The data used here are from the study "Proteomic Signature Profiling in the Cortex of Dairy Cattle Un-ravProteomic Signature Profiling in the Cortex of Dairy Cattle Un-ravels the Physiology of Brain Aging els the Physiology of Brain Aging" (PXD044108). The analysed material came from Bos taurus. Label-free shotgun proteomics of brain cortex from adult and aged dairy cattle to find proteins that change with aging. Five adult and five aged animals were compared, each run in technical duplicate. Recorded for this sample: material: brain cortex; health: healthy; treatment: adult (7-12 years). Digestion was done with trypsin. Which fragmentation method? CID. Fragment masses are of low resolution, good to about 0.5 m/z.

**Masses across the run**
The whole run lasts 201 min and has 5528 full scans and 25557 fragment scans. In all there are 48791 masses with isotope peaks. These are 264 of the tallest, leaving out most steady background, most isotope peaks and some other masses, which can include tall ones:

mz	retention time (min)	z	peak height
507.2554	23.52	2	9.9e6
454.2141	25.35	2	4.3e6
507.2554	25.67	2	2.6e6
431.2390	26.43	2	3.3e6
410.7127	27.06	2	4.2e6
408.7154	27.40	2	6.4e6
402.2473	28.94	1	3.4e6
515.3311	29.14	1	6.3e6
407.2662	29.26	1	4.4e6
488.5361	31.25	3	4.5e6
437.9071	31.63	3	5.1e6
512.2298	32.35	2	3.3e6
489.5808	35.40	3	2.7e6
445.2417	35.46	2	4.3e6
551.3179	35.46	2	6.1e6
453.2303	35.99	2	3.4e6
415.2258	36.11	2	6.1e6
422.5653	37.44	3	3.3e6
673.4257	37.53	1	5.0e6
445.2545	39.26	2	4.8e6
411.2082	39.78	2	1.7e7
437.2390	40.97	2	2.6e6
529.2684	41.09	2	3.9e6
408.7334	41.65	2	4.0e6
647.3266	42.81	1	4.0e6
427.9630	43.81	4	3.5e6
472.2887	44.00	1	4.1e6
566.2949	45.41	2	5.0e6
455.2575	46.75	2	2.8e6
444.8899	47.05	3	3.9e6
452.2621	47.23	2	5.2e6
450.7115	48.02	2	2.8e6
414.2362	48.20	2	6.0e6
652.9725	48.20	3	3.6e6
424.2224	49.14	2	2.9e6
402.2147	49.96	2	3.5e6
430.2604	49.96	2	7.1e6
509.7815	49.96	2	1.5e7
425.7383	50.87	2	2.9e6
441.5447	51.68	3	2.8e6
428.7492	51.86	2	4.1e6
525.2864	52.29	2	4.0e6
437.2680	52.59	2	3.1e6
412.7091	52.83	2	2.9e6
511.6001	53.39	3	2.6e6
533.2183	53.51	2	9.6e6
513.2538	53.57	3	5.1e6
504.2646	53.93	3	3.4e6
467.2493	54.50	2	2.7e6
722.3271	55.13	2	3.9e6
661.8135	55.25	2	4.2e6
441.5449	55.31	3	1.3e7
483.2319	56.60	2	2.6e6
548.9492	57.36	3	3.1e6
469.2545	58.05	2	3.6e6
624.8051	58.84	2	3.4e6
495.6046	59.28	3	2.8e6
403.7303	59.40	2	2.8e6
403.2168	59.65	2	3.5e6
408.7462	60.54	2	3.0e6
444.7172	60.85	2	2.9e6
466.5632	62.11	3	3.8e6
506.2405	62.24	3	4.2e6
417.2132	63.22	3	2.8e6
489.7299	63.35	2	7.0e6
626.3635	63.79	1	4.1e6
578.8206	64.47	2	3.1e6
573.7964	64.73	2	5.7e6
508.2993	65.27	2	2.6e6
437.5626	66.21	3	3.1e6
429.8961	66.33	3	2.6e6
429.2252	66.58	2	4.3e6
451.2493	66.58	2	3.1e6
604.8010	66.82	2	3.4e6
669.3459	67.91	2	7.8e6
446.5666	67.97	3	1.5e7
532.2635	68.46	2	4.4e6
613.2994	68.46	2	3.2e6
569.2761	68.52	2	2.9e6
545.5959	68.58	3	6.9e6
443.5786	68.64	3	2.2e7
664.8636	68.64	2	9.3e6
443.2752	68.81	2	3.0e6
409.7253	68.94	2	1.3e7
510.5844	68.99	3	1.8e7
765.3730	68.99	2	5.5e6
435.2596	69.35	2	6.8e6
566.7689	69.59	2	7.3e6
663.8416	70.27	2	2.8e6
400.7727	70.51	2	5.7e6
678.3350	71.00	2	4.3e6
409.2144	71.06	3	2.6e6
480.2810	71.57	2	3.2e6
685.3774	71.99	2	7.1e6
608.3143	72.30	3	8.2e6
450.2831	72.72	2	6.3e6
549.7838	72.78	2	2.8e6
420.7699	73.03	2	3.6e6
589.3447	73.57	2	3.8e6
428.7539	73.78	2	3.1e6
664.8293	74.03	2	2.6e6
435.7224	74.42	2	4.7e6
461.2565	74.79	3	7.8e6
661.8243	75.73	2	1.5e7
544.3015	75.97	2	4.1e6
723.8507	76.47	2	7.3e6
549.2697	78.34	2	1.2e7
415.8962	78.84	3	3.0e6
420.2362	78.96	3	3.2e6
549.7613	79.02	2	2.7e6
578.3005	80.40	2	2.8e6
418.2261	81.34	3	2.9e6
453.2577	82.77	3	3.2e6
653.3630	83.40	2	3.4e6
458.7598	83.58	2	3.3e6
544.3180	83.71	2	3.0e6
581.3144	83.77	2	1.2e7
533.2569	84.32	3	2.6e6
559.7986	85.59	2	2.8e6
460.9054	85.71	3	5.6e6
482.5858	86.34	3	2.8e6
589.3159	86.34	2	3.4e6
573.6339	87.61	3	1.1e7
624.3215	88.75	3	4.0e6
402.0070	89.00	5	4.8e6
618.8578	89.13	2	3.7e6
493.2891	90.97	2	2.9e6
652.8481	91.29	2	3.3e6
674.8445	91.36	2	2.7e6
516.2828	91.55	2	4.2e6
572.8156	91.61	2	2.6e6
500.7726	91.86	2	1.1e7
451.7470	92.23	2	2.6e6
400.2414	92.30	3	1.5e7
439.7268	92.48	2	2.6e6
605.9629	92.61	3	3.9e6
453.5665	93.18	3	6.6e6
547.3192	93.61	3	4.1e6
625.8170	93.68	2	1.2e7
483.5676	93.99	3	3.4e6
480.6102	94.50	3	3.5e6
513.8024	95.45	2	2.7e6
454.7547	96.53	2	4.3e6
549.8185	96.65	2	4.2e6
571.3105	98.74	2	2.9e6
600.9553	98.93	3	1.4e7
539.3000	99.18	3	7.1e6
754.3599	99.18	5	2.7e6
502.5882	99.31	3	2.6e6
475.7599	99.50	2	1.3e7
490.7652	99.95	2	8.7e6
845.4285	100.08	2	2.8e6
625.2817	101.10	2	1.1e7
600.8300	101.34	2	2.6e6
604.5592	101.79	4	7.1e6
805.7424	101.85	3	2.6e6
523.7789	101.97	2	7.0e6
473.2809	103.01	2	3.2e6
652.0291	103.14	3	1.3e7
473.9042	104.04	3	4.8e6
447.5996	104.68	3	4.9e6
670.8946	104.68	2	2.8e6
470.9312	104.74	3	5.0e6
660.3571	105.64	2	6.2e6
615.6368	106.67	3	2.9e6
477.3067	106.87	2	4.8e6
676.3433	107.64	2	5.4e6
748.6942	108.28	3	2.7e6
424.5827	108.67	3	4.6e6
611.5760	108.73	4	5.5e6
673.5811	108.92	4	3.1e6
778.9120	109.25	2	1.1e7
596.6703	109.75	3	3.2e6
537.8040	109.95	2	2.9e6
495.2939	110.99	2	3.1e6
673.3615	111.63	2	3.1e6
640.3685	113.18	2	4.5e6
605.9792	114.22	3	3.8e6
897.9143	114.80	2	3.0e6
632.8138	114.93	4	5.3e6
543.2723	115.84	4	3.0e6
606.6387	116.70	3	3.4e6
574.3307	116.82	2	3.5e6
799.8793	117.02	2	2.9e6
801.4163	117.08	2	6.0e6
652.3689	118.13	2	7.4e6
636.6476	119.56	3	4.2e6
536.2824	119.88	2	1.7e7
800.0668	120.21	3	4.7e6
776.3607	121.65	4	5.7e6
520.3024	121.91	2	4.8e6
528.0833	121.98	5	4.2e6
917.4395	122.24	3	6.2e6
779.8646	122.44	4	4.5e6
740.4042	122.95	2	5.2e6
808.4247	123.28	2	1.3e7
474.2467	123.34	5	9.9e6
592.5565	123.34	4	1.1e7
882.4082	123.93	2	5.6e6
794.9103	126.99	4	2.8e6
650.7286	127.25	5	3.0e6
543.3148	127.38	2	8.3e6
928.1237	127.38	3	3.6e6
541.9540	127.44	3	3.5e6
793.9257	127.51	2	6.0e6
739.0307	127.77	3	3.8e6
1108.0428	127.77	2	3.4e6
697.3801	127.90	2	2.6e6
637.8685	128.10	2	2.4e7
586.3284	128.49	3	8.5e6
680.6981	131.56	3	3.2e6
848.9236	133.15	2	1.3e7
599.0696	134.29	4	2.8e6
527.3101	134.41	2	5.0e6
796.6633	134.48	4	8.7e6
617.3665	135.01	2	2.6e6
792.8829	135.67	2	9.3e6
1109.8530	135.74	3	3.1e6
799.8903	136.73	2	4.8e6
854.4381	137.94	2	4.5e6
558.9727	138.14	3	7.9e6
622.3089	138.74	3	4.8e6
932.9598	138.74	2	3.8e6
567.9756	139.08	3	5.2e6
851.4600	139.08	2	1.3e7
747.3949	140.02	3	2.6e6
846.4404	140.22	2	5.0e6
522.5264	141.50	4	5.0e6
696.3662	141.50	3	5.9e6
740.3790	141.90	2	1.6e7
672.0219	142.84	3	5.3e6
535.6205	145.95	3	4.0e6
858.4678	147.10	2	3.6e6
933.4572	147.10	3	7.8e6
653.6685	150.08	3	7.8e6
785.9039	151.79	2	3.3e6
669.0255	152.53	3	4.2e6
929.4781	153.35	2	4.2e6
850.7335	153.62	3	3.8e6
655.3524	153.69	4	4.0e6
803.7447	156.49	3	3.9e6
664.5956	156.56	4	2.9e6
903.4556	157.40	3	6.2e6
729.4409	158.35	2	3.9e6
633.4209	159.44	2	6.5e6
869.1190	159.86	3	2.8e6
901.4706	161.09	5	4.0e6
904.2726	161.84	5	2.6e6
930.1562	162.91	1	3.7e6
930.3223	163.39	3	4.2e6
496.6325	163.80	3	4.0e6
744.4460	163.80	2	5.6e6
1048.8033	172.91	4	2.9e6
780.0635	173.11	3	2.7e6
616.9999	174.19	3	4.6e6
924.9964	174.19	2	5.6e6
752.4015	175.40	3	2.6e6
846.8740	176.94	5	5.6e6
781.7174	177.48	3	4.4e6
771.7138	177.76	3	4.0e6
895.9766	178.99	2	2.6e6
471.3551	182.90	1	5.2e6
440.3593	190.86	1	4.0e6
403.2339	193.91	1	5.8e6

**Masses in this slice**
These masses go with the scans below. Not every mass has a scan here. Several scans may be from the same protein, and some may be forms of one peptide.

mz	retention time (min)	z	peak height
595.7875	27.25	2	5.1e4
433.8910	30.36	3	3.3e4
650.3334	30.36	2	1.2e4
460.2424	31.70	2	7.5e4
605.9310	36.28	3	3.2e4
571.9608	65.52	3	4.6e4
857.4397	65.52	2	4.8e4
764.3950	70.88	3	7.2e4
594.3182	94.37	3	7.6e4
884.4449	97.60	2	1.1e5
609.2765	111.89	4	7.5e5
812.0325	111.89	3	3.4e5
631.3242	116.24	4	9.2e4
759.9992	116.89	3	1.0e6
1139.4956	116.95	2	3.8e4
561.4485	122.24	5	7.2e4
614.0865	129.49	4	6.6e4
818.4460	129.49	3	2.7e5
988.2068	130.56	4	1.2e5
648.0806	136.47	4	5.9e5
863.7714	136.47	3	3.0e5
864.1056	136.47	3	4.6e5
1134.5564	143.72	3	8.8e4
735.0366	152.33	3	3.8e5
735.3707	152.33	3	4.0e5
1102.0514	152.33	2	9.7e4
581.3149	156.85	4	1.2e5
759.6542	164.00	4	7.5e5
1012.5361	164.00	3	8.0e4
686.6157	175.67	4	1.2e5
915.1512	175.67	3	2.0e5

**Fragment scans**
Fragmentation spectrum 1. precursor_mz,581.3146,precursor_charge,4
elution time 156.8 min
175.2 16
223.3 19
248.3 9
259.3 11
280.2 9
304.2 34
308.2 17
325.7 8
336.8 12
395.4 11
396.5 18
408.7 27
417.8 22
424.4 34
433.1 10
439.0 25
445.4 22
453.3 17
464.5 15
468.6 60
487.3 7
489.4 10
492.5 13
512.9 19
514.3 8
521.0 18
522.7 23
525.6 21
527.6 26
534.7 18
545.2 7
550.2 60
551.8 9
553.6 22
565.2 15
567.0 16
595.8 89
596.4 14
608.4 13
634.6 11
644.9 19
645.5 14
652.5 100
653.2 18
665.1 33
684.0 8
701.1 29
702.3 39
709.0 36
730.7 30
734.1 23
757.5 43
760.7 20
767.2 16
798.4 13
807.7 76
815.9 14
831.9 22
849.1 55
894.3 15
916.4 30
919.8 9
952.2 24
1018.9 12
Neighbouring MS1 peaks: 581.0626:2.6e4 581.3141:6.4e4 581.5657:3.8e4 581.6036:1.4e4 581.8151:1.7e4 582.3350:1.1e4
Peptide call: unassigned

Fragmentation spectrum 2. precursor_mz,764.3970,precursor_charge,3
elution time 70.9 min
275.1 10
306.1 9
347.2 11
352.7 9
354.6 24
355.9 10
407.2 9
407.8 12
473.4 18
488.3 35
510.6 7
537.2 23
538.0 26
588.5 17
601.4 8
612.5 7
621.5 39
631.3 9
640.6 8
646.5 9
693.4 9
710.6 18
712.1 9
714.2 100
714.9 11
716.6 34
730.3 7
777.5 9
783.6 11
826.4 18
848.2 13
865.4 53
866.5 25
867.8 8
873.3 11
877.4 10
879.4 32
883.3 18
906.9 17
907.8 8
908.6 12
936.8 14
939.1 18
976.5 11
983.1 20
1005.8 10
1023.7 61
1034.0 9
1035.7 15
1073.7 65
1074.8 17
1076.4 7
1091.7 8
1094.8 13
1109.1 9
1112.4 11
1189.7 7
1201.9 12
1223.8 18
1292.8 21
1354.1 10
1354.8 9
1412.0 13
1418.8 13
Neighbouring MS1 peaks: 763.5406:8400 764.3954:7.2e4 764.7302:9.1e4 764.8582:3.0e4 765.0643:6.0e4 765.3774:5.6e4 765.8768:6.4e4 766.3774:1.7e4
Peptide call: AGAKPGGTPGAPAGQPGAEGESVLSK, 0.90
Source protein: Bassoon presynaptic cytomatrix protein (BSN, E1BMN9)
Identified fragments:
347.2  y3
407.2  b5-18
612.5  a8
714.2  y15(2+)
826.4  y18(2+)
865.4  b11
866.5  b11+i
867.8  y19-18(2+)
877.4  y19(2+)
976.5  y10

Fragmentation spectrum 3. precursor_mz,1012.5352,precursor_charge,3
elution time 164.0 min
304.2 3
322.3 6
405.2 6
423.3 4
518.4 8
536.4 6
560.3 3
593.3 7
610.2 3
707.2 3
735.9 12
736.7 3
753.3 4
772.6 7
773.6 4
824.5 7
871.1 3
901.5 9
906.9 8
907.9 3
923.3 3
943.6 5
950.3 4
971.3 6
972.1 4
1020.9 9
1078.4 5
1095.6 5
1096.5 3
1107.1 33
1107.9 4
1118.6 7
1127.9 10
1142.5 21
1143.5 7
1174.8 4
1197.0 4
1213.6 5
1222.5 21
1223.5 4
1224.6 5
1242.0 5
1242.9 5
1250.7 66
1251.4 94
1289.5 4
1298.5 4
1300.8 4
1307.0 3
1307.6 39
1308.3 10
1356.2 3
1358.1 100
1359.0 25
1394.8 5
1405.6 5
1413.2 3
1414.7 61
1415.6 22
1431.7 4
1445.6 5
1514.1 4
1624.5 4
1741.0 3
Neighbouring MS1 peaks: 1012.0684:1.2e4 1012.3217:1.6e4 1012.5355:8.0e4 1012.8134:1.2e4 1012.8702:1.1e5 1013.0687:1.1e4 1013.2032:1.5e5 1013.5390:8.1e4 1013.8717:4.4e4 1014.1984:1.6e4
Peptide call: AHITLGC[+57.0215]AGDVEAVQTGIDLLEIVRQEK, 0.99
Source protein: 2',3'-cyclic-nucleotide 3'-phosphodiesterase (CNP, P06623)
Identified fragments:
304.2  b3-18
322.3  b3
423.3  b4
518.4  b5-18
536.4  b5
560.3  y4
593.3  b6
707.2  y12(2+)
772.6  y6
773.6  y6+i
824.5  b8
871.1  y15(2+)
901.5  y7
906.9  y16(2+)
971.3  y17(2+)
1020.9  y18(2+)
1078.4  y19(2+)
1095.6  b11
1096.5  b11+i
1107.1  y20(2+)
1127.9  y9
1142.5  y21(2+)
1222.5  y22(2+)
1224.6  b12
1242.9  y10
1250.7  y23(2+)
1307.6  y24(2+)
1358.1  y25(2+)
1394.8  b14
1414.7  y26(2+)
1445.6  b27(2+)
1514.1  y13
1741.0  y15

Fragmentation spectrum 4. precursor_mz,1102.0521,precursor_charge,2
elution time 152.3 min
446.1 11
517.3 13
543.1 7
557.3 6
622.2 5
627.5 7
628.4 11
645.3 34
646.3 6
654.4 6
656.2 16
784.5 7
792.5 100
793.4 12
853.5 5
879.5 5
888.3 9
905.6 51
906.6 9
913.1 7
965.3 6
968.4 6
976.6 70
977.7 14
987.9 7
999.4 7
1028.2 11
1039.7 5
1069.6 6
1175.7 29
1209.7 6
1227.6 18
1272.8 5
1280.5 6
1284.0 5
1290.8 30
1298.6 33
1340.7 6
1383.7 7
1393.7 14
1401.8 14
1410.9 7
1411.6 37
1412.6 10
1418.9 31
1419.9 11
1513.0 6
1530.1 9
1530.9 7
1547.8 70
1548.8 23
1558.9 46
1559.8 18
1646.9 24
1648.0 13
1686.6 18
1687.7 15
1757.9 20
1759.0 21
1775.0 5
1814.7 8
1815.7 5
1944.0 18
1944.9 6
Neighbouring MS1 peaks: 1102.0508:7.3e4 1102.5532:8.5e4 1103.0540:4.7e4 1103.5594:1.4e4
Peptide call: IDEAQVEQDAQALFQAGELK, 0.99
Source protein: Annexin A5 (ANXA5, P81287)
Identified fragments:
446.1  y4
517.3  y5
557.3  b5
627.5  y6-18
628.4  a6 or y6-17
645.3  y6
646.3  y6+i
656.2  b6
792.5  y7
793.4  y7+i
888.3  y16(2+)
905.6  y8
906.6  y8+i
976.6  y9
977.7  y9+i
987.9  y18(2+)
1175.7  y11
1209.7  b11-18
1227.6  b11
1272.8  y12-18
1280.5  b12-18
1290.8  y12
1298.6  b12
1383.7  a13
1393.7  b13-18
1401.8  y13-17
1411.6  b13
1412.6  b13+i
1418.9  y13
1419.9  y13+i
1547.8  y14
1548.8  y14+i
1558.9  b14
1559.8  b14+i
1646.9  y15
1648.0  y15+i
1757.9  b16
1759.0  b16+i
1775.0  y16
1944.0  b18
1944.9  b18+i

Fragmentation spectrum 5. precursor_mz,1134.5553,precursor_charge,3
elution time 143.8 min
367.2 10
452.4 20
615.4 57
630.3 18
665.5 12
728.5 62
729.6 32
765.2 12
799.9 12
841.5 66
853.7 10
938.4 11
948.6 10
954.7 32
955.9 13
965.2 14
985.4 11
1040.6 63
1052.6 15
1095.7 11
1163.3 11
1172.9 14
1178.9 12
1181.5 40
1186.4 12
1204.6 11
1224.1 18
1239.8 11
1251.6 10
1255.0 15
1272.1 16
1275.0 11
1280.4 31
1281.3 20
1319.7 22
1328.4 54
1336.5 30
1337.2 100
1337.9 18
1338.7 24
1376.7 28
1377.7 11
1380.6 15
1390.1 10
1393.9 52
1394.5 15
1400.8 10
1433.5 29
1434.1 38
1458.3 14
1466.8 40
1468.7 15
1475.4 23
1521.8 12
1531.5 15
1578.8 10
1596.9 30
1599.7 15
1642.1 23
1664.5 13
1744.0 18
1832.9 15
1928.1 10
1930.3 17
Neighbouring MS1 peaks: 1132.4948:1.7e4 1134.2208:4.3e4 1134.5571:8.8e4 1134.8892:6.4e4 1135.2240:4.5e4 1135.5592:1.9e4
Peptide call: IEGSDKVPVDPATYGQFYGGDSYIILYNYR via the M+1 peak, 0.90
Source protein: Gelsolin (GSN, Q3SX14)
Identified fragments:
452.4  y3
615.4  y4
630.3  b6
728.5  y5
729.6  y5+i
841.5  y6
954.7  y7
965.2  y16(2+)
1040.6  b10
1181.5  y20(2+)
1204.6  y9
1224.1  b23(2+)
1280.4  b24(2+)
1319.7  y10
1376.7  y11
1377.7  y11+i
1393.9  b26(2+)
1434.1  y12
1475.4  b27(2+)
1578.8  y13-18
1596.9  y13
1744.0  y14

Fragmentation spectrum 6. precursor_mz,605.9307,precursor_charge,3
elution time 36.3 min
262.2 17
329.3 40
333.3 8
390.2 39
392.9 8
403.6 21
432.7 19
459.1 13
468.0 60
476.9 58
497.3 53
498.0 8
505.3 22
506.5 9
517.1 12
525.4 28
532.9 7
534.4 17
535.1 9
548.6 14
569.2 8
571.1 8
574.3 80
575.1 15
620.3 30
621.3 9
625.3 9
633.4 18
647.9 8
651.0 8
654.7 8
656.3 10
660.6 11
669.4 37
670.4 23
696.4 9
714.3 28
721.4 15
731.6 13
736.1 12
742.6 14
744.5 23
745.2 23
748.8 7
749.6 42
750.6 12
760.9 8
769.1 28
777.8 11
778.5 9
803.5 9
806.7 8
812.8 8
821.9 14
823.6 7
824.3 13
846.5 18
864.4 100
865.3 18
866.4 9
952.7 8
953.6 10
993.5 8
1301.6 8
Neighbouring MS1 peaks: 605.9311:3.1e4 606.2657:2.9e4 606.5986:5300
Peptide call: RATPADGPGEDEDDGASR, 0.99
Source protein: Sodium/calcium exchanger 1 (SLC8A2, E1B7D0)
Identified fragments:
262.2  y2
329.3  b3
333.3  y3
390.2  y4
432.7  y8(2+)
468.0  b10-18(2+)
476.9  b10(2+)
497.3  b5 or y9(2+)
505.3  y5
506.5  y5+i
534.4  b11(2+)
574.3  y11(2+)
620.3  y6
621.3  y6+i
656.3  b13(2+)
660.6  y13(2+)
669.4  b7
714.3  b14(2+)
742.6  b15(2+)
744.5  y15(2+)
777.8  b16(2+)
823.6  b9
864.4  y8
865.3  y8+i
993.5  y9
1301.6  y13-18

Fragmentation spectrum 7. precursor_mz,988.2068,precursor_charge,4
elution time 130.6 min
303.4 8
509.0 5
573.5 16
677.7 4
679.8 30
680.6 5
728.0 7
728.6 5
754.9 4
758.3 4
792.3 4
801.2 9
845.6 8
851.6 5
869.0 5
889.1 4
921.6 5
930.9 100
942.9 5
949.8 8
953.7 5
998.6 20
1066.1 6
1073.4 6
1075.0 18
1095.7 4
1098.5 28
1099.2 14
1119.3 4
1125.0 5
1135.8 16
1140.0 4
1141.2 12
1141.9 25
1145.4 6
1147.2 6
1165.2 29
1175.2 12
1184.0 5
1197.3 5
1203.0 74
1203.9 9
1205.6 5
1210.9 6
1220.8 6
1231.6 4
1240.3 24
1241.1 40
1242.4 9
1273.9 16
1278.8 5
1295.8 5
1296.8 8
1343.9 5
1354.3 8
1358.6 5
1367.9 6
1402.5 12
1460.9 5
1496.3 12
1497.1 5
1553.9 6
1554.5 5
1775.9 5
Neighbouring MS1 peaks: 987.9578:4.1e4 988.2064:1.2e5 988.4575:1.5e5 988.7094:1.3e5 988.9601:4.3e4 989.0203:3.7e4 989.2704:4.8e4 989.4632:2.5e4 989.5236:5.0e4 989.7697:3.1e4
Peptide call: MVLGGAQADDAGTYHC[+57.0215]TATEWIQDPDGSWAQIAEKR via the M+1 peak, 0.70 / MVLGGAQADDAGTYHC[+57.0215]TATEWIQDPDGSWAQ[+0.9840]IAEKR, 0.10 / something unlisted, 0.20
The extra dalton could be deamidation or an isotope peak.
Source protein: Immunoglobulin superfamily member 8 (IGSF8, F1MTR4)
Identified fragments for the leading candidate:
573.5  y10(2+)
679.8  y12(2+)
801.2  y14(2+)
921.6  y23(3+)
1098.5  y29(3+)
1141.2  y30(3+)
1175.2  b22(2+)
1203.0  y33(3+)
1231.6  y21(2+)
1240.3  y34(3+)
1296.8  b24(2+)
1402.5  b26(2+)
1460.9  y25(2+)
1496.3  y26(2+)
1553.9  y27(2+)

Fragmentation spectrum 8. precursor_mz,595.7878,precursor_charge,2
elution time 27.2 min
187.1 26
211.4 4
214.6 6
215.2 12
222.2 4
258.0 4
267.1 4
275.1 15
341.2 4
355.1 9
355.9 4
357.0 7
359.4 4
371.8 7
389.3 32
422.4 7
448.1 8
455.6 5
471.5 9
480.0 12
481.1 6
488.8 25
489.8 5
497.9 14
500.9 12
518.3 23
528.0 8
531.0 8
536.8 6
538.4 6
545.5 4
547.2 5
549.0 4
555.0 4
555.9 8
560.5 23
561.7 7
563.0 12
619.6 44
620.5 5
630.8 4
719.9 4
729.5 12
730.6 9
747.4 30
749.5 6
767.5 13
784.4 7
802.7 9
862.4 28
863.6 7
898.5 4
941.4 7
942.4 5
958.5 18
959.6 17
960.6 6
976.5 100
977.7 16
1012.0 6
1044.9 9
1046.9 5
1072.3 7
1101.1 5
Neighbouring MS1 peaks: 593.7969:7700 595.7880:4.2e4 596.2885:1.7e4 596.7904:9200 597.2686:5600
Peptide call: TLNDQTENQK, 0.99
Source protein: Leucine zipper transcription factor-like protein 1 (LZTFL1, Q3ZBL4)
Identified fragments:
187.1  a2
215.2  b2
275.1  y2
389.3  y3
480.0  y8-18(2+)
488.8  y8(2+)
518.3  y4
619.6  y5
620.5  y5+i
747.4  y6
784.4  b7-18
862.4  y7
863.6  y7+i
898.5  b8-18
958.5  y8-18
976.5  y8

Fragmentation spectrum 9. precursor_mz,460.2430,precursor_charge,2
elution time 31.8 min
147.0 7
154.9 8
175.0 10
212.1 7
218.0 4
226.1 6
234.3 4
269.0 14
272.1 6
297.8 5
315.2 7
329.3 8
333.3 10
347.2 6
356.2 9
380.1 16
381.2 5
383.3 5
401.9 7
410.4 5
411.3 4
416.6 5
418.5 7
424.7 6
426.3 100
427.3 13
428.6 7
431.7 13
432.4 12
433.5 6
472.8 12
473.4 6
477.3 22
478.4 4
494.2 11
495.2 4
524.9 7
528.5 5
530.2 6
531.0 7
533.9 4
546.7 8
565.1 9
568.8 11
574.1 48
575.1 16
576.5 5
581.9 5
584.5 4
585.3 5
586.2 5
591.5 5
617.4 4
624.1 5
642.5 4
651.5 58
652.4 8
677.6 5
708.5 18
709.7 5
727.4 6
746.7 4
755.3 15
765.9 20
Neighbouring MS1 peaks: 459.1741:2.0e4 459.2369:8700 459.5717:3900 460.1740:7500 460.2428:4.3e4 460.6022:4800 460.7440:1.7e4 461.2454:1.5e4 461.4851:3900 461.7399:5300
Peptide call: GPGGPQPGPR, 0.99
Source protein: Bassoon presynaptic cytomatrix protein (BSN, E1BMN9)
Identified fragments:
175.0  y1
212.1  b3
269.0  b4
272.1  y2
329.3  y3
426.3  y4
427.3  y4+i
431.7  y9(2+)
477.3  b6-17
478.4  b6-17+i
494.2  b6
495.2  b6+i
591.5  b7
651.5  y6
652.4  y6+i
708.5  y7
709.7  y7+i
727.4  b9-18

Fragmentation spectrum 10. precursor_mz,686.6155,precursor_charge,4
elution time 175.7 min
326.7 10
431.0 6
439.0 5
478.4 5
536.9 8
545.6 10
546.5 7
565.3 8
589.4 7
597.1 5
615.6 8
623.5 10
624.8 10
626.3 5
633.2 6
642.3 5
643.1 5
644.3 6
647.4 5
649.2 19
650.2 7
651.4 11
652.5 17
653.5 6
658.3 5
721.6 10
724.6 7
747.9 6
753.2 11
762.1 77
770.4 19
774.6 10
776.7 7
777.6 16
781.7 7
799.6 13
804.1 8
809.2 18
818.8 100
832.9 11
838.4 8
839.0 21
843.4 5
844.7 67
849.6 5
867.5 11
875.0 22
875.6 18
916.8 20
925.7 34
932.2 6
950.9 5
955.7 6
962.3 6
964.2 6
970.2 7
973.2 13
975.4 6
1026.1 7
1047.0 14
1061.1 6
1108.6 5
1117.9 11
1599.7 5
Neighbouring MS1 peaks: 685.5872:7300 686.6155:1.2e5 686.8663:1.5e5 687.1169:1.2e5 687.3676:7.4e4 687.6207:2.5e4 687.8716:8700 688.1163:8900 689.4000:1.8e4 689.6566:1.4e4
Peptide call: LVSPLLATVTILDDDHAGIFSFQDR, 0.99
Source protein: Sodium/calcium exchanger 1 (SLC8A2, E1B7D0)
Identified fragments:
326.7  y5(2+)
565.3  y4
589.4  y10(2+)
623.5  b6
652.5  y5
653.5  y5+i
753.2  y13-18(2+)
762.1  y13(2+)
777.6  b8-18 or y21-18(3+)
799.6  y6
818.8  y14(2+)
844.7  y23(3+)
875.0  y15(2+)
916.8  b18(2+)
925.7  y16(2+)
964.2  b19-18(2+)
973.2  b19(2+)
975.4  y17(2+)
1047.0  b20(2+)
1061.1  y19(2+)
1117.9  y20(2+)

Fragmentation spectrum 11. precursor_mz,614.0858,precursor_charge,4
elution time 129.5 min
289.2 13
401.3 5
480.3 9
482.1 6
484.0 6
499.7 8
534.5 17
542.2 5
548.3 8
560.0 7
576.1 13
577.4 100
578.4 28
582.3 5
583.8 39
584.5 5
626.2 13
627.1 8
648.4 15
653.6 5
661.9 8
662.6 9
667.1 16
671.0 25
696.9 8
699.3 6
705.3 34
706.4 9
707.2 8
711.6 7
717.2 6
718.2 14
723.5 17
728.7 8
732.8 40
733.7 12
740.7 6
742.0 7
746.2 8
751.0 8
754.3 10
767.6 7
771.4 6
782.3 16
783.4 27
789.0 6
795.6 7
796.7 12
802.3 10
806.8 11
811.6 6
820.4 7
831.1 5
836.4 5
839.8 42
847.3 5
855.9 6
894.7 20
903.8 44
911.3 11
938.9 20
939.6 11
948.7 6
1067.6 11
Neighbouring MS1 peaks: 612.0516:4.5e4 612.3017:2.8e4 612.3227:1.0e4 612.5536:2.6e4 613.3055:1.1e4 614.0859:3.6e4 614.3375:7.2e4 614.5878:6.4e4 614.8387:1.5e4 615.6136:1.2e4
Peptide call: ATLQEVVGLRPDLAVDAGAPYAAR, 0.90
Source protein: Immunoglobulin superfamily member 8 (IGSF8, F1MTR4)
Identified fragments:
289.2  y5(2+)
480.3  y4
534.5  b10(2+)
577.4  y5
578.4  y5+i
648.4  y6
696.9  b13(2+)
705.3  y7
706.4  y7+i
732.8  b14(2+)
782.3  b15(2+)
839.8  b16(2+)
903.8  b18(2+)
938.9  b19(2+)
1067.6  b10

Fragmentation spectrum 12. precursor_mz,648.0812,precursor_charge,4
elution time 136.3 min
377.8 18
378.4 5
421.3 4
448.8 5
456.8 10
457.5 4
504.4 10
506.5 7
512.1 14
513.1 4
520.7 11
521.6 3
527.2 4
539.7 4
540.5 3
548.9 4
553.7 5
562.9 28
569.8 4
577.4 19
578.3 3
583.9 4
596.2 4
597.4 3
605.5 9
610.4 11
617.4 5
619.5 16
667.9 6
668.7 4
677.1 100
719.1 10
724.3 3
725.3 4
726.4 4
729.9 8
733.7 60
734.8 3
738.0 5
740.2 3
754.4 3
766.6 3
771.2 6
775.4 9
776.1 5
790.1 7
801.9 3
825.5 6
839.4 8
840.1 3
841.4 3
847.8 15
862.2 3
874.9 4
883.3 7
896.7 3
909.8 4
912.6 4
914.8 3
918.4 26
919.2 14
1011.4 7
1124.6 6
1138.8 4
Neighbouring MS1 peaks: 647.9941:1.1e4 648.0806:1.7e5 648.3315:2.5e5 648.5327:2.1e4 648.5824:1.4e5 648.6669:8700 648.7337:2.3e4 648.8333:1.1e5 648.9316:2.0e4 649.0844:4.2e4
Peptide call: SNHEEEVADLLAQIQASHITVER, 0.99
Source protein: Neurofilament medium polypeptide (NEFM, O77788)
Identified fragments:
377.8  y6(2+)
456.8  y8(2+)
504.4  y4
562.9  b10(2+)
577.4  y10(2+)
610.4  b11-18(2+)
617.4  y5
619.5  b11(2+)
677.1  y12(2+)
719.1  b13(2+)
726.4  b6
729.9  b20(3+)
733.7  y13(2+)
775.4  b14(2+)
790.1  y14(2+)
825.5  b7
839.4  b15(2+) or y15-17(2+)
847.8  y15(2+)
883.3  y16(2+)
912.6  y8
918.4  b17(2+)
1011.4  b9
1124.6  b10

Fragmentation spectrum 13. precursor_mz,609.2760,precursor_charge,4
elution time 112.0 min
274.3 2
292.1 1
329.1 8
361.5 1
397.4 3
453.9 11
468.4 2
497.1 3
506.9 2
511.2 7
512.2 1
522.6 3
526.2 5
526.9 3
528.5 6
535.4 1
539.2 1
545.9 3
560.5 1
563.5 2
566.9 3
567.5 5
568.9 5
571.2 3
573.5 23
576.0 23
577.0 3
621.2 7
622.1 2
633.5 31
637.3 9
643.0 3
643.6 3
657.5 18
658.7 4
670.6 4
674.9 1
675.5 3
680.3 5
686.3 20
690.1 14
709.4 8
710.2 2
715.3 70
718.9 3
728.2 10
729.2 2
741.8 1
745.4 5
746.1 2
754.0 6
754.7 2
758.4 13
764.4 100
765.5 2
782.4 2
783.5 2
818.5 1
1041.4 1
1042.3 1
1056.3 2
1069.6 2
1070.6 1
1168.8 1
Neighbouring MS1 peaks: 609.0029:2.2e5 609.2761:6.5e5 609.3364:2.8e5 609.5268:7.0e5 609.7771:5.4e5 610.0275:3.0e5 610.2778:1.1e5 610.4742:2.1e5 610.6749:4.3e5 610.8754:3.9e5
Peptide call: GSFSEEYKQLDEDLAAC[+57.0215]C[+57.0215]RR, 0.99
Source protein: 2',3'-cyclic-nucleotide 3'-phosphodiesterase (CNP, P06623)
Identified fragments:
397.4  y6(2+)
453.9  y7(2+)
511.2  y8(2+)
576.0  y9(2+)
633.5  y10(2+)
637.3  b6
686.3  y16(3+)
690.1  y11(2+)
709.4  y17-18(3+) or y17-17(3+)
715.3  y17(3+)
754.0  y12(2+)
758.4  y18-18(3+) or y18-17(3+)
764.4  y18(3+)

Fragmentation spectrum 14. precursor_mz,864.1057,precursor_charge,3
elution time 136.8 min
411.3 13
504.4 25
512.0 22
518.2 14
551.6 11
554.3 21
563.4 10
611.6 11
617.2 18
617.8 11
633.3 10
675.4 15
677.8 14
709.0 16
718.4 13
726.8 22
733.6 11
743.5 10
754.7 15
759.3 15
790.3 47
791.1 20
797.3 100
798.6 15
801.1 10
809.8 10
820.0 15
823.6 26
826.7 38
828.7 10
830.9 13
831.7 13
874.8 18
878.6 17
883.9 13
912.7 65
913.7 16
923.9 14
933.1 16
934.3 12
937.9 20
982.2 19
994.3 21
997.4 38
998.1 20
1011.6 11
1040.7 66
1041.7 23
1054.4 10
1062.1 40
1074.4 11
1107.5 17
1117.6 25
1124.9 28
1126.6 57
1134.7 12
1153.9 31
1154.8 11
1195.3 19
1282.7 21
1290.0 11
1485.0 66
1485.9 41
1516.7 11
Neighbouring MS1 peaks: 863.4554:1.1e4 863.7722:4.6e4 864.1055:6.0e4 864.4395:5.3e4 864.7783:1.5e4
Against scan 12, this peptide measures about 1.00 Da heavier. The peaks in common include scan 12's b9, y4, y8 and y14(2+).
Peptide call: SNHEEEVADLLAQ[+0.9840]IQASHITVER, 0.60 / SNHEEEVADLLAQIQ[+0.9840]ASHITVER, 0.35
The site of the modification is ambiguous.
Source protein: Neurofilament medium polypeptide (NEFM, O77788)
Identified fragments for the leading candidate:
504.4  y4
677.8  y12(2+)
754.7  y6
790.3  y14(2+)
797.3  y21(3+)
823.6  y7-18
878.6  b8-18
883.9  y16(2+)
912.7  y8
913.7  y8+i
933.1  y17(2+)
997.4  y18(2+)
1011.6  b9
1040.7  y9
1041.7  y9+i
1062.1  y19(2+)
1126.6  y20(2+)
1153.9  y10
1154.8  y10+i
1195.3  y21(2+)
1282.7  y11

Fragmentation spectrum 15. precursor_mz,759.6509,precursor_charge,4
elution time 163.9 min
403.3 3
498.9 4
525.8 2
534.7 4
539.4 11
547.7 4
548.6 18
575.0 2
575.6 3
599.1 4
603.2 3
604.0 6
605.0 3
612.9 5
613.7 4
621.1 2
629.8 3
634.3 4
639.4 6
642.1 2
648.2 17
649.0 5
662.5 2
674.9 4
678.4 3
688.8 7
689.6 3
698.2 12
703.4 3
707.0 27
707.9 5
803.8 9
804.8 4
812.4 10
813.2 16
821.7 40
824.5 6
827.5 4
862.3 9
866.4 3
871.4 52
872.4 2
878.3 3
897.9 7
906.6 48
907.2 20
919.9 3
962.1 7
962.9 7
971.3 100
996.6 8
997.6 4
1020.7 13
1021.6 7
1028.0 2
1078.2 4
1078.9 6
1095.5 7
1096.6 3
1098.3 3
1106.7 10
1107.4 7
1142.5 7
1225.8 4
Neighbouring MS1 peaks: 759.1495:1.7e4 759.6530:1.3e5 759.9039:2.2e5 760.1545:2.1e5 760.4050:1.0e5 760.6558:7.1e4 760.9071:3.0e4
Same neutral mass as scan 3, at another charge and at about the same time. Shared peaks include scan 3's b11, y12(2+), y15(2+), y16(2+), y17(2+), y18(2+), y19(2+) and y20(2+).
Peptide call: AHITLGC[+57.0215]AGDVEAVQTGIDLLEIVRQEK, 0.90
Source protein: 2',3'-cyclic-nucleotide 3'-phosphodiesterase (CNP, P06623)
Identified fragments:
539.4  b11-18(2+)
548.6  b11(2+)
698.2  b14(2+)
707.0  y12(2+)
803.8  b16-18(2+) or b16-17(2+)
812.4  b16(2+) or y14-18(2+)
821.7  y14(2+)
824.5  b8
862.3  y15-18(2+) or y15-17(2+)
871.4  y15(2+)
906.6  y16(2+)
971.3  y17(2+)
996.6  b10 or y8-18
1020.7  y18(2+)
1078.2  y19(2+)
1095.5  b11
1096.6  b11+i
1106.7  y20(2+)

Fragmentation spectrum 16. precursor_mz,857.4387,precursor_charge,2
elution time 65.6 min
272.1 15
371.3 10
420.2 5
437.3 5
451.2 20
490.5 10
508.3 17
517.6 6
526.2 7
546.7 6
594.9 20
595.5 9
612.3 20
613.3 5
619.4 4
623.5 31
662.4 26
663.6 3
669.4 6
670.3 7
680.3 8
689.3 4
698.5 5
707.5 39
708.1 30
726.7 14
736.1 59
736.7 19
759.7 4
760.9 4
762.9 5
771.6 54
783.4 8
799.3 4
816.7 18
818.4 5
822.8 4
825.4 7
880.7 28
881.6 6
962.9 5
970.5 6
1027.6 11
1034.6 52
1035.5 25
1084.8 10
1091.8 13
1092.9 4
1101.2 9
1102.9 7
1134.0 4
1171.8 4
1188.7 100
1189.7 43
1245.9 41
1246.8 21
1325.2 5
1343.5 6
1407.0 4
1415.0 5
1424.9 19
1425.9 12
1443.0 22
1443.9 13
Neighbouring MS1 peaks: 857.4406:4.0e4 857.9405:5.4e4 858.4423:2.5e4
Peptide call: ATAGPAGPGPGPGGGPGSVPR, 0.99
Source protein: Bassoon presynaptic cytomatrix protein (BSN, E1BMN9)
Identified fragments:
272.1  y2
371.3  y3
508.3  b7-18
546.7  y13(2+)
594.9  y14(2+)
595.5  a8 or y6-17
612.3  y6
613.3  y6+i
623.5  b8
662.4  b9-18
663.6  b9-18+i
669.4  y7
680.3  b9
707.5  y17(2+)
726.7  y8
736.1  y18(2+)
759.7  b10-18
771.6  y19(2+)
783.4  y9
816.7  b11-18
880.7  y10
881.6  y10+i
1027.6  b14-18
1034.6  y12
1035.5  y12+i
1084.8  b15-18
1091.8  y13
1092.9  y13+i
1102.9  b15
1188.7  y14
1189.7  y14+i
1245.9  y15
1246.8  y15+i
1415.0  a19
1424.9  b19-18
1425.9  b19-18+i
1443.0  b19
1443.9  b19+i

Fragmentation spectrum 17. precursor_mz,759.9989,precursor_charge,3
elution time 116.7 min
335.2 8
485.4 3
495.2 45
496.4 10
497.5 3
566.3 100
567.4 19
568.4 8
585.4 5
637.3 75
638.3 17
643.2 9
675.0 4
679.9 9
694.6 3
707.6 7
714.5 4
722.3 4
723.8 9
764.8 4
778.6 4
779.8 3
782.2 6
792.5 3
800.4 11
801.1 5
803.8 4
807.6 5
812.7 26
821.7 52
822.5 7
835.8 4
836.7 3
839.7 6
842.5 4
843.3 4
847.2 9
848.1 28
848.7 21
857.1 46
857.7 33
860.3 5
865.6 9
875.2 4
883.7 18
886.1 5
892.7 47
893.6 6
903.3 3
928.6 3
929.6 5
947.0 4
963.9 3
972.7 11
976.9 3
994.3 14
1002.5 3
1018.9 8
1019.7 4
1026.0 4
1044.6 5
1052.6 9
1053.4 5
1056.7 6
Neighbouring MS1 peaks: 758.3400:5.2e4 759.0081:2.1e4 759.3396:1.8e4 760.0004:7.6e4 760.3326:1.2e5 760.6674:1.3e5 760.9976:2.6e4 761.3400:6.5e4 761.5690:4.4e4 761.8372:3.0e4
Peptide call: GSFSEEYKQLDEDLAAC[+57.0215]C[+57.0215]R, 0.99
Source protein: 2',3'-cyclic-nucleotide 3'-phosphodiesterase (CNP, P06623)
Identified fragments:
335.2  y2
495.2  y3
496.4  y3+i
566.3  y4
567.4  y4+i
637.3  y5 or b6
643.2  b11(2+)
800.4  b7
821.7  y13(2+) or b14(2+)
848.1  b15-18(2+)
857.1  b15(2+)
865.6  y7
883.7  b16-18(2+)
886.1  y14(2+)
892.7  b16(2+)
928.6  b8
972.7  b17(2+)
994.3  y8 or y16(2+)
1052.6  b18(2+)

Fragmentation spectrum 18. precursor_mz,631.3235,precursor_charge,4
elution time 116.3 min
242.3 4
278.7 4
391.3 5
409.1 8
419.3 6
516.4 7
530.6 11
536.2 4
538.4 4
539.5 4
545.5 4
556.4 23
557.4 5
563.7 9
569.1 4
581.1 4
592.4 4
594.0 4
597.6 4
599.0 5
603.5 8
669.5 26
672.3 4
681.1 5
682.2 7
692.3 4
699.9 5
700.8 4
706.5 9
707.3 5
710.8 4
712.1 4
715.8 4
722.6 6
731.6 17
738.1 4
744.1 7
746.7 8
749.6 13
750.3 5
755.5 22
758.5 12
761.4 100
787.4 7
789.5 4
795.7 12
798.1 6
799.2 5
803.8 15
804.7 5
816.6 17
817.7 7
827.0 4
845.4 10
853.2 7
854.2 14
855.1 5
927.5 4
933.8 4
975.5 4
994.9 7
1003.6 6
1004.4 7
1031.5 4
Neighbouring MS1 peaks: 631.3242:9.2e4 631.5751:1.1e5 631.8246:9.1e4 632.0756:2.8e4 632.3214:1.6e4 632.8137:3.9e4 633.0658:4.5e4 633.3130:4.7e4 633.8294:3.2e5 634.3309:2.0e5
Peptide call: LKFQDWDKTSLENTFIHNTGK, 0.99
Source protein: Receptor-type tyrosine-protein phosphatase zeta (PTPRZ1, F1MGK5)
Identified fragments:
242.3  b2
419.3  y4
538.4  y5-18
556.4  y5
557.4  y5+i
581.1  y10(2+)
669.5  y6
681.1  y12(2+)
731.6  y13(2+)
746.7  b12(2+)
761.4  y19(3+)
795.7  y14(2+)
803.8  b13(2+) or y20(3+)
816.6  y7
817.7  y7+i
853.2  y15(2+)
854.2  b14(2+)
927.5  b15(2+)
1003.6  y17(2+)
1031.5  y9

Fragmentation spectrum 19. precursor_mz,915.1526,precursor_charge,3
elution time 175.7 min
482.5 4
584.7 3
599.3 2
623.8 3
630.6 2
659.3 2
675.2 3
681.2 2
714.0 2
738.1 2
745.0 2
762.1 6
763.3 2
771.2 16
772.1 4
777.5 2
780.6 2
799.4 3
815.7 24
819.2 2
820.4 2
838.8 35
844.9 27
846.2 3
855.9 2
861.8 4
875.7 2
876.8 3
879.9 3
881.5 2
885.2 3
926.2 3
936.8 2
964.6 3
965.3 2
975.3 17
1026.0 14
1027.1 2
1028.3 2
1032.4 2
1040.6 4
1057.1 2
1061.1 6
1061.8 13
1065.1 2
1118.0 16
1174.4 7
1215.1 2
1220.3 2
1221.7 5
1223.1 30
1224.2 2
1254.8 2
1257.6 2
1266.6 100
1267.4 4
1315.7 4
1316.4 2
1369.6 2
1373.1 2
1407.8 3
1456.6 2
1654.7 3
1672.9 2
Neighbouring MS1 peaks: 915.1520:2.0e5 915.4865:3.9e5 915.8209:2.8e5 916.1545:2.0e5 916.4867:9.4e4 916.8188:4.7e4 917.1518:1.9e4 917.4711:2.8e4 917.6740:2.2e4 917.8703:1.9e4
The same neutral mass as scan 10, at another charge and at about the same time. Recurring here: scan 10's y6, y13(2+), y17(2+), y19(2+), y20(2+) and y23(3+).
Peptide call: LVSPLLATVTILDDDHAGIFSFQDR, 0.99
Source protein: Sodium/calcium exchanger 1 (SLC8A2, E1B7D0)
Identified fragments:
762.1  y13(2+)
799.4  y6
815.7  y22(3+)
838.8  y23-18(3+)
844.9  y23(3+)
975.3  y17(2+)
1026.0  y18(2+)
1040.6  y9
1061.1  y19(2+)
1118.0  y20(2+)
1174.4  y21(2+)
1221.7  b12
1223.1  y22(2+)
1266.6  y23(2+)
1315.7  y24(2+)
1407.8  y12

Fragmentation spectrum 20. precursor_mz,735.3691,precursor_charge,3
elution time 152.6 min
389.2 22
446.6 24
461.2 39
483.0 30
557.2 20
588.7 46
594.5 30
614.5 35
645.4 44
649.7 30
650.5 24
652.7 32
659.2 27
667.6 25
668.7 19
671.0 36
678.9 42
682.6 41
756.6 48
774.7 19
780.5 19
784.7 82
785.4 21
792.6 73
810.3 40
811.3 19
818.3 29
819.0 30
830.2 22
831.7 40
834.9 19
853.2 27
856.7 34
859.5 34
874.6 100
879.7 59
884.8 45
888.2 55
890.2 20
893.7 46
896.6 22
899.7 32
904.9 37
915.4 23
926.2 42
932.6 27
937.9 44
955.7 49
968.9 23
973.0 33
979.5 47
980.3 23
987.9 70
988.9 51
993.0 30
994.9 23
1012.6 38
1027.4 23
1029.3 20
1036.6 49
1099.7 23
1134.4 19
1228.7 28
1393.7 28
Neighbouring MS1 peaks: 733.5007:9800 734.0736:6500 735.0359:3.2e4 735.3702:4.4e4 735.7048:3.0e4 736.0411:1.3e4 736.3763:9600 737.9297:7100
Peptide call: IDEAQVEQDAQALFQAGELK via the M+1 peak, 0.50 / IDEAQVEQDAQ[+0.9840]ALFQAGELK, 0.25 / IDEAQVEQ[+0.9840]DAQALFQAGELK, 0.10
Source protein: Annexin A5 (ANXA5, P81287)
Identified fragments for the leading candidate:
389.2  y3
557.2  b5
588.7  y11(2+)
614.5  b11(2+)
645.4  y6
649.7  b12(2+)
774.7  y14(2+)
785.4  b7
792.6  y7
834.9  b15-18(2+)
879.7  b16(2+)
888.2  y16(2+)
987.9  y18(2+)
1029.3  b19(2+)
1099.7  b10
1393.7  b13-18

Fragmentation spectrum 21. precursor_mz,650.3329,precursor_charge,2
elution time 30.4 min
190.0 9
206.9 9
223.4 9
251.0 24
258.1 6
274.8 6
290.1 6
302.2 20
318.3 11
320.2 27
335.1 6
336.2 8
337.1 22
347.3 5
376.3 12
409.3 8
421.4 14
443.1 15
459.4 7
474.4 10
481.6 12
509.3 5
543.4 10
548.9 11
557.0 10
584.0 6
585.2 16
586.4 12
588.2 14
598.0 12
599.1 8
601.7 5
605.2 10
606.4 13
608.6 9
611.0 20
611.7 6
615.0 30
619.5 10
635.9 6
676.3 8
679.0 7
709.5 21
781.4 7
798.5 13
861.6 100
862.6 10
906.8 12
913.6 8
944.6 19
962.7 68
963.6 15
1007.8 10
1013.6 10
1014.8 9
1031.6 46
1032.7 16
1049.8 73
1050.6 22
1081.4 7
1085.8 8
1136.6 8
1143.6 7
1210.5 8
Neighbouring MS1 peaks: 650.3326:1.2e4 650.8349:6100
Peptide call: LHSTPASPSSTSK, 0.99
Source protein: Bassoon presynaptic cytomatrix protein (BSN, E1BMN9)
Identified fragments:
223.4  a2
318.3  y3-17
320.2  b3-18
347.3  y7(2+)
421.4  b4-18
509.3  y5
606.4  y6
861.6  y9
862.6  y9+i
944.6  y10-18
962.7  y10
963.6  y10+i
1049.8  y11

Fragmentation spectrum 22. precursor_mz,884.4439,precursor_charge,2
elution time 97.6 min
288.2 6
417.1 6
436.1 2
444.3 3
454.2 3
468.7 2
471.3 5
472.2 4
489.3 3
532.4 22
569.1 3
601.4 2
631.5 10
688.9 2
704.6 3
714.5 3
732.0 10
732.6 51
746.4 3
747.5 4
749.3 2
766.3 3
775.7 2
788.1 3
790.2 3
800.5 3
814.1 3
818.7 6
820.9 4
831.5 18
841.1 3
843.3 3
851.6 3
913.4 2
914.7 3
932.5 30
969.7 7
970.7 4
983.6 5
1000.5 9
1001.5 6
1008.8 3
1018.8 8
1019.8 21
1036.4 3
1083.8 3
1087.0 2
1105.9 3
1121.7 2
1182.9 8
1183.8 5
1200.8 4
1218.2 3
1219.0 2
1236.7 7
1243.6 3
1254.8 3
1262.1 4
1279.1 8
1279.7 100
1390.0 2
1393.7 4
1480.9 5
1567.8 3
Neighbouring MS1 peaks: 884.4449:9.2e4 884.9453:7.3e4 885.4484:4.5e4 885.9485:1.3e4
Peptide call: ISSSNPYSTVTVDEIR, 0.99
Source protein: Alpha-actinin-2 (ACTN2, Q3ZC55)
Identified fragments:
471.3  b5-18
489.3  b5
532.4  y4
631.5  y5
714.5  y6-18
732.0  y13-18(2+)
732.6  y6
749.3  b7
831.5  y7
914.7  y8-18
932.5  y8
1018.8  b10-18
1019.8  y9
1036.4  b10
1182.9  y10
1183.8  y10+i
1236.7  b12
1279.7  y11
1393.7  y12
1567.8  y14

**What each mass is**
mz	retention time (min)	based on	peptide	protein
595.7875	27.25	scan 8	TLNDQTENQK	LZTFL1
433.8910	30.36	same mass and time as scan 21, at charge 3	LHSTPASPSSTSK	BSN
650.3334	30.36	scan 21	LHSTPASPSSTSK	BSN
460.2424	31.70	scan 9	GPGGPQPGPR	BSN
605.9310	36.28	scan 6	RATPADGPGEDEDDGASR	SLC8A2
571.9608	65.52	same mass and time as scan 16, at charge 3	ATAGPAGPGPGPGGGPGSVPR	BSN
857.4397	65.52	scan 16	ATAGPAGPGPGPGGGPGSVPR	BSN
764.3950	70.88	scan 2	AGAKPGGTPGAPAGQPGAEGESVLSK	BSN
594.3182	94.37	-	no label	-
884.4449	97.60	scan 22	ISSSNPYSTVTVDEIR	ACTN2
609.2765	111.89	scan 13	GSFSEEYKQLDEDLAAC[+57.0215]C[+57.0215]RR	CNP
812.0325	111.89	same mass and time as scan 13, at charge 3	GSFSEEYKQLDEDLAAC[+57.0215]C[+57.0215]RR	CNP
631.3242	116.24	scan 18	LKFQDWDKTSLENTFIHNTGK	PTPRZ1
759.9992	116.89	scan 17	GSFSEEYKQLDEDLAAC[+57.0215]C[+57.0215]R	CNP
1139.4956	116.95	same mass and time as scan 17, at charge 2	GSFSEEYKQLDEDLAAC[+57.0215]C[+57.0215]R	CNP
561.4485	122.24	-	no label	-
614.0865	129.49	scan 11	ATLQEVVGLRPDLAVDAGAPYAAR	IGSF8
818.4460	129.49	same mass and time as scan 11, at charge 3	ATLQEVVGLRPDLAVDAGAPYAAR	IGSF8
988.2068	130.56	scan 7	MVLGGAQADDAGTYHC[+57.0215]TATEWIQDPDGSWAQIAEKR via the M+1 peak (uncertain)	IGSF8
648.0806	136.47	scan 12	SNHEEEVADLLAQIQASHITVER	NEFM
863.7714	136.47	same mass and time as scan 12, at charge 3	SNHEEEVADLLAQIQASHITVER	NEFM
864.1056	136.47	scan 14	SNHEEEVADLLAQ[+0.9840]IQASHITVER (site uncertain)	NEFM
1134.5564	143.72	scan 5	IEGSDKVPVDPATYGQFYGGDSYIILYNYR via the M+1 peak	GSN
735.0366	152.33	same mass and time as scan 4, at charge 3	IDEAQVEQDAQALFQAGELK	ANXA5
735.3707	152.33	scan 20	IDEAQVEQDAQALFQAGELK via the M+1 peak (modification uncertain)	ANXA5
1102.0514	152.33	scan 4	IDEAQVEQDAQALFQAGELK	ANXA5
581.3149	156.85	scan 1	no label	-
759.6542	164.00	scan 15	AHITLGC[+57.0215]AGDVEAVQTGIDLLEIVRQEK	CNP
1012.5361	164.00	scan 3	AHITLGC[+57.0215]AGDVEAVQTGIDLLEIVRQEK	CNP
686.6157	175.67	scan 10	LVSPLLATVTILDDDHAGIFSFQDR	SLC8A2
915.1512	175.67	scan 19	LVSPLLATVTILDDDHAGIFSFQDR	SLC8A2

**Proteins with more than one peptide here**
- Scans 2, 9, 16 and 21: 4 peptides of Bassoon presynaptic cytomatrix protein (BSN, E1BMN9). These scans cover residues 50-70, 260-269, 1345-1357 and 3861-3886 of its 3914 residues.
- Scans 3, 13, 15 and 17: 3 peptides of 2',3'-cyclic-nucleotide 3'-phosphodiesterase (CNP, P06623). These scans cover residues 74-93 and 308-335 of its 400 residues.
- Scans 6, 10 and 19: 2 peptides of Sodium/calcium exchanger 1 (SLC8A2, E1B7D0). These scans cover residues 379-396 and 507-531 of its 922 residues.
- Scans 7 and 11: 2 peptides of Immunoglobulin superfamily member 8 (IGSF8, F1MTR4). These scans cover residues 211-234 and 252-287 of its 610 residues.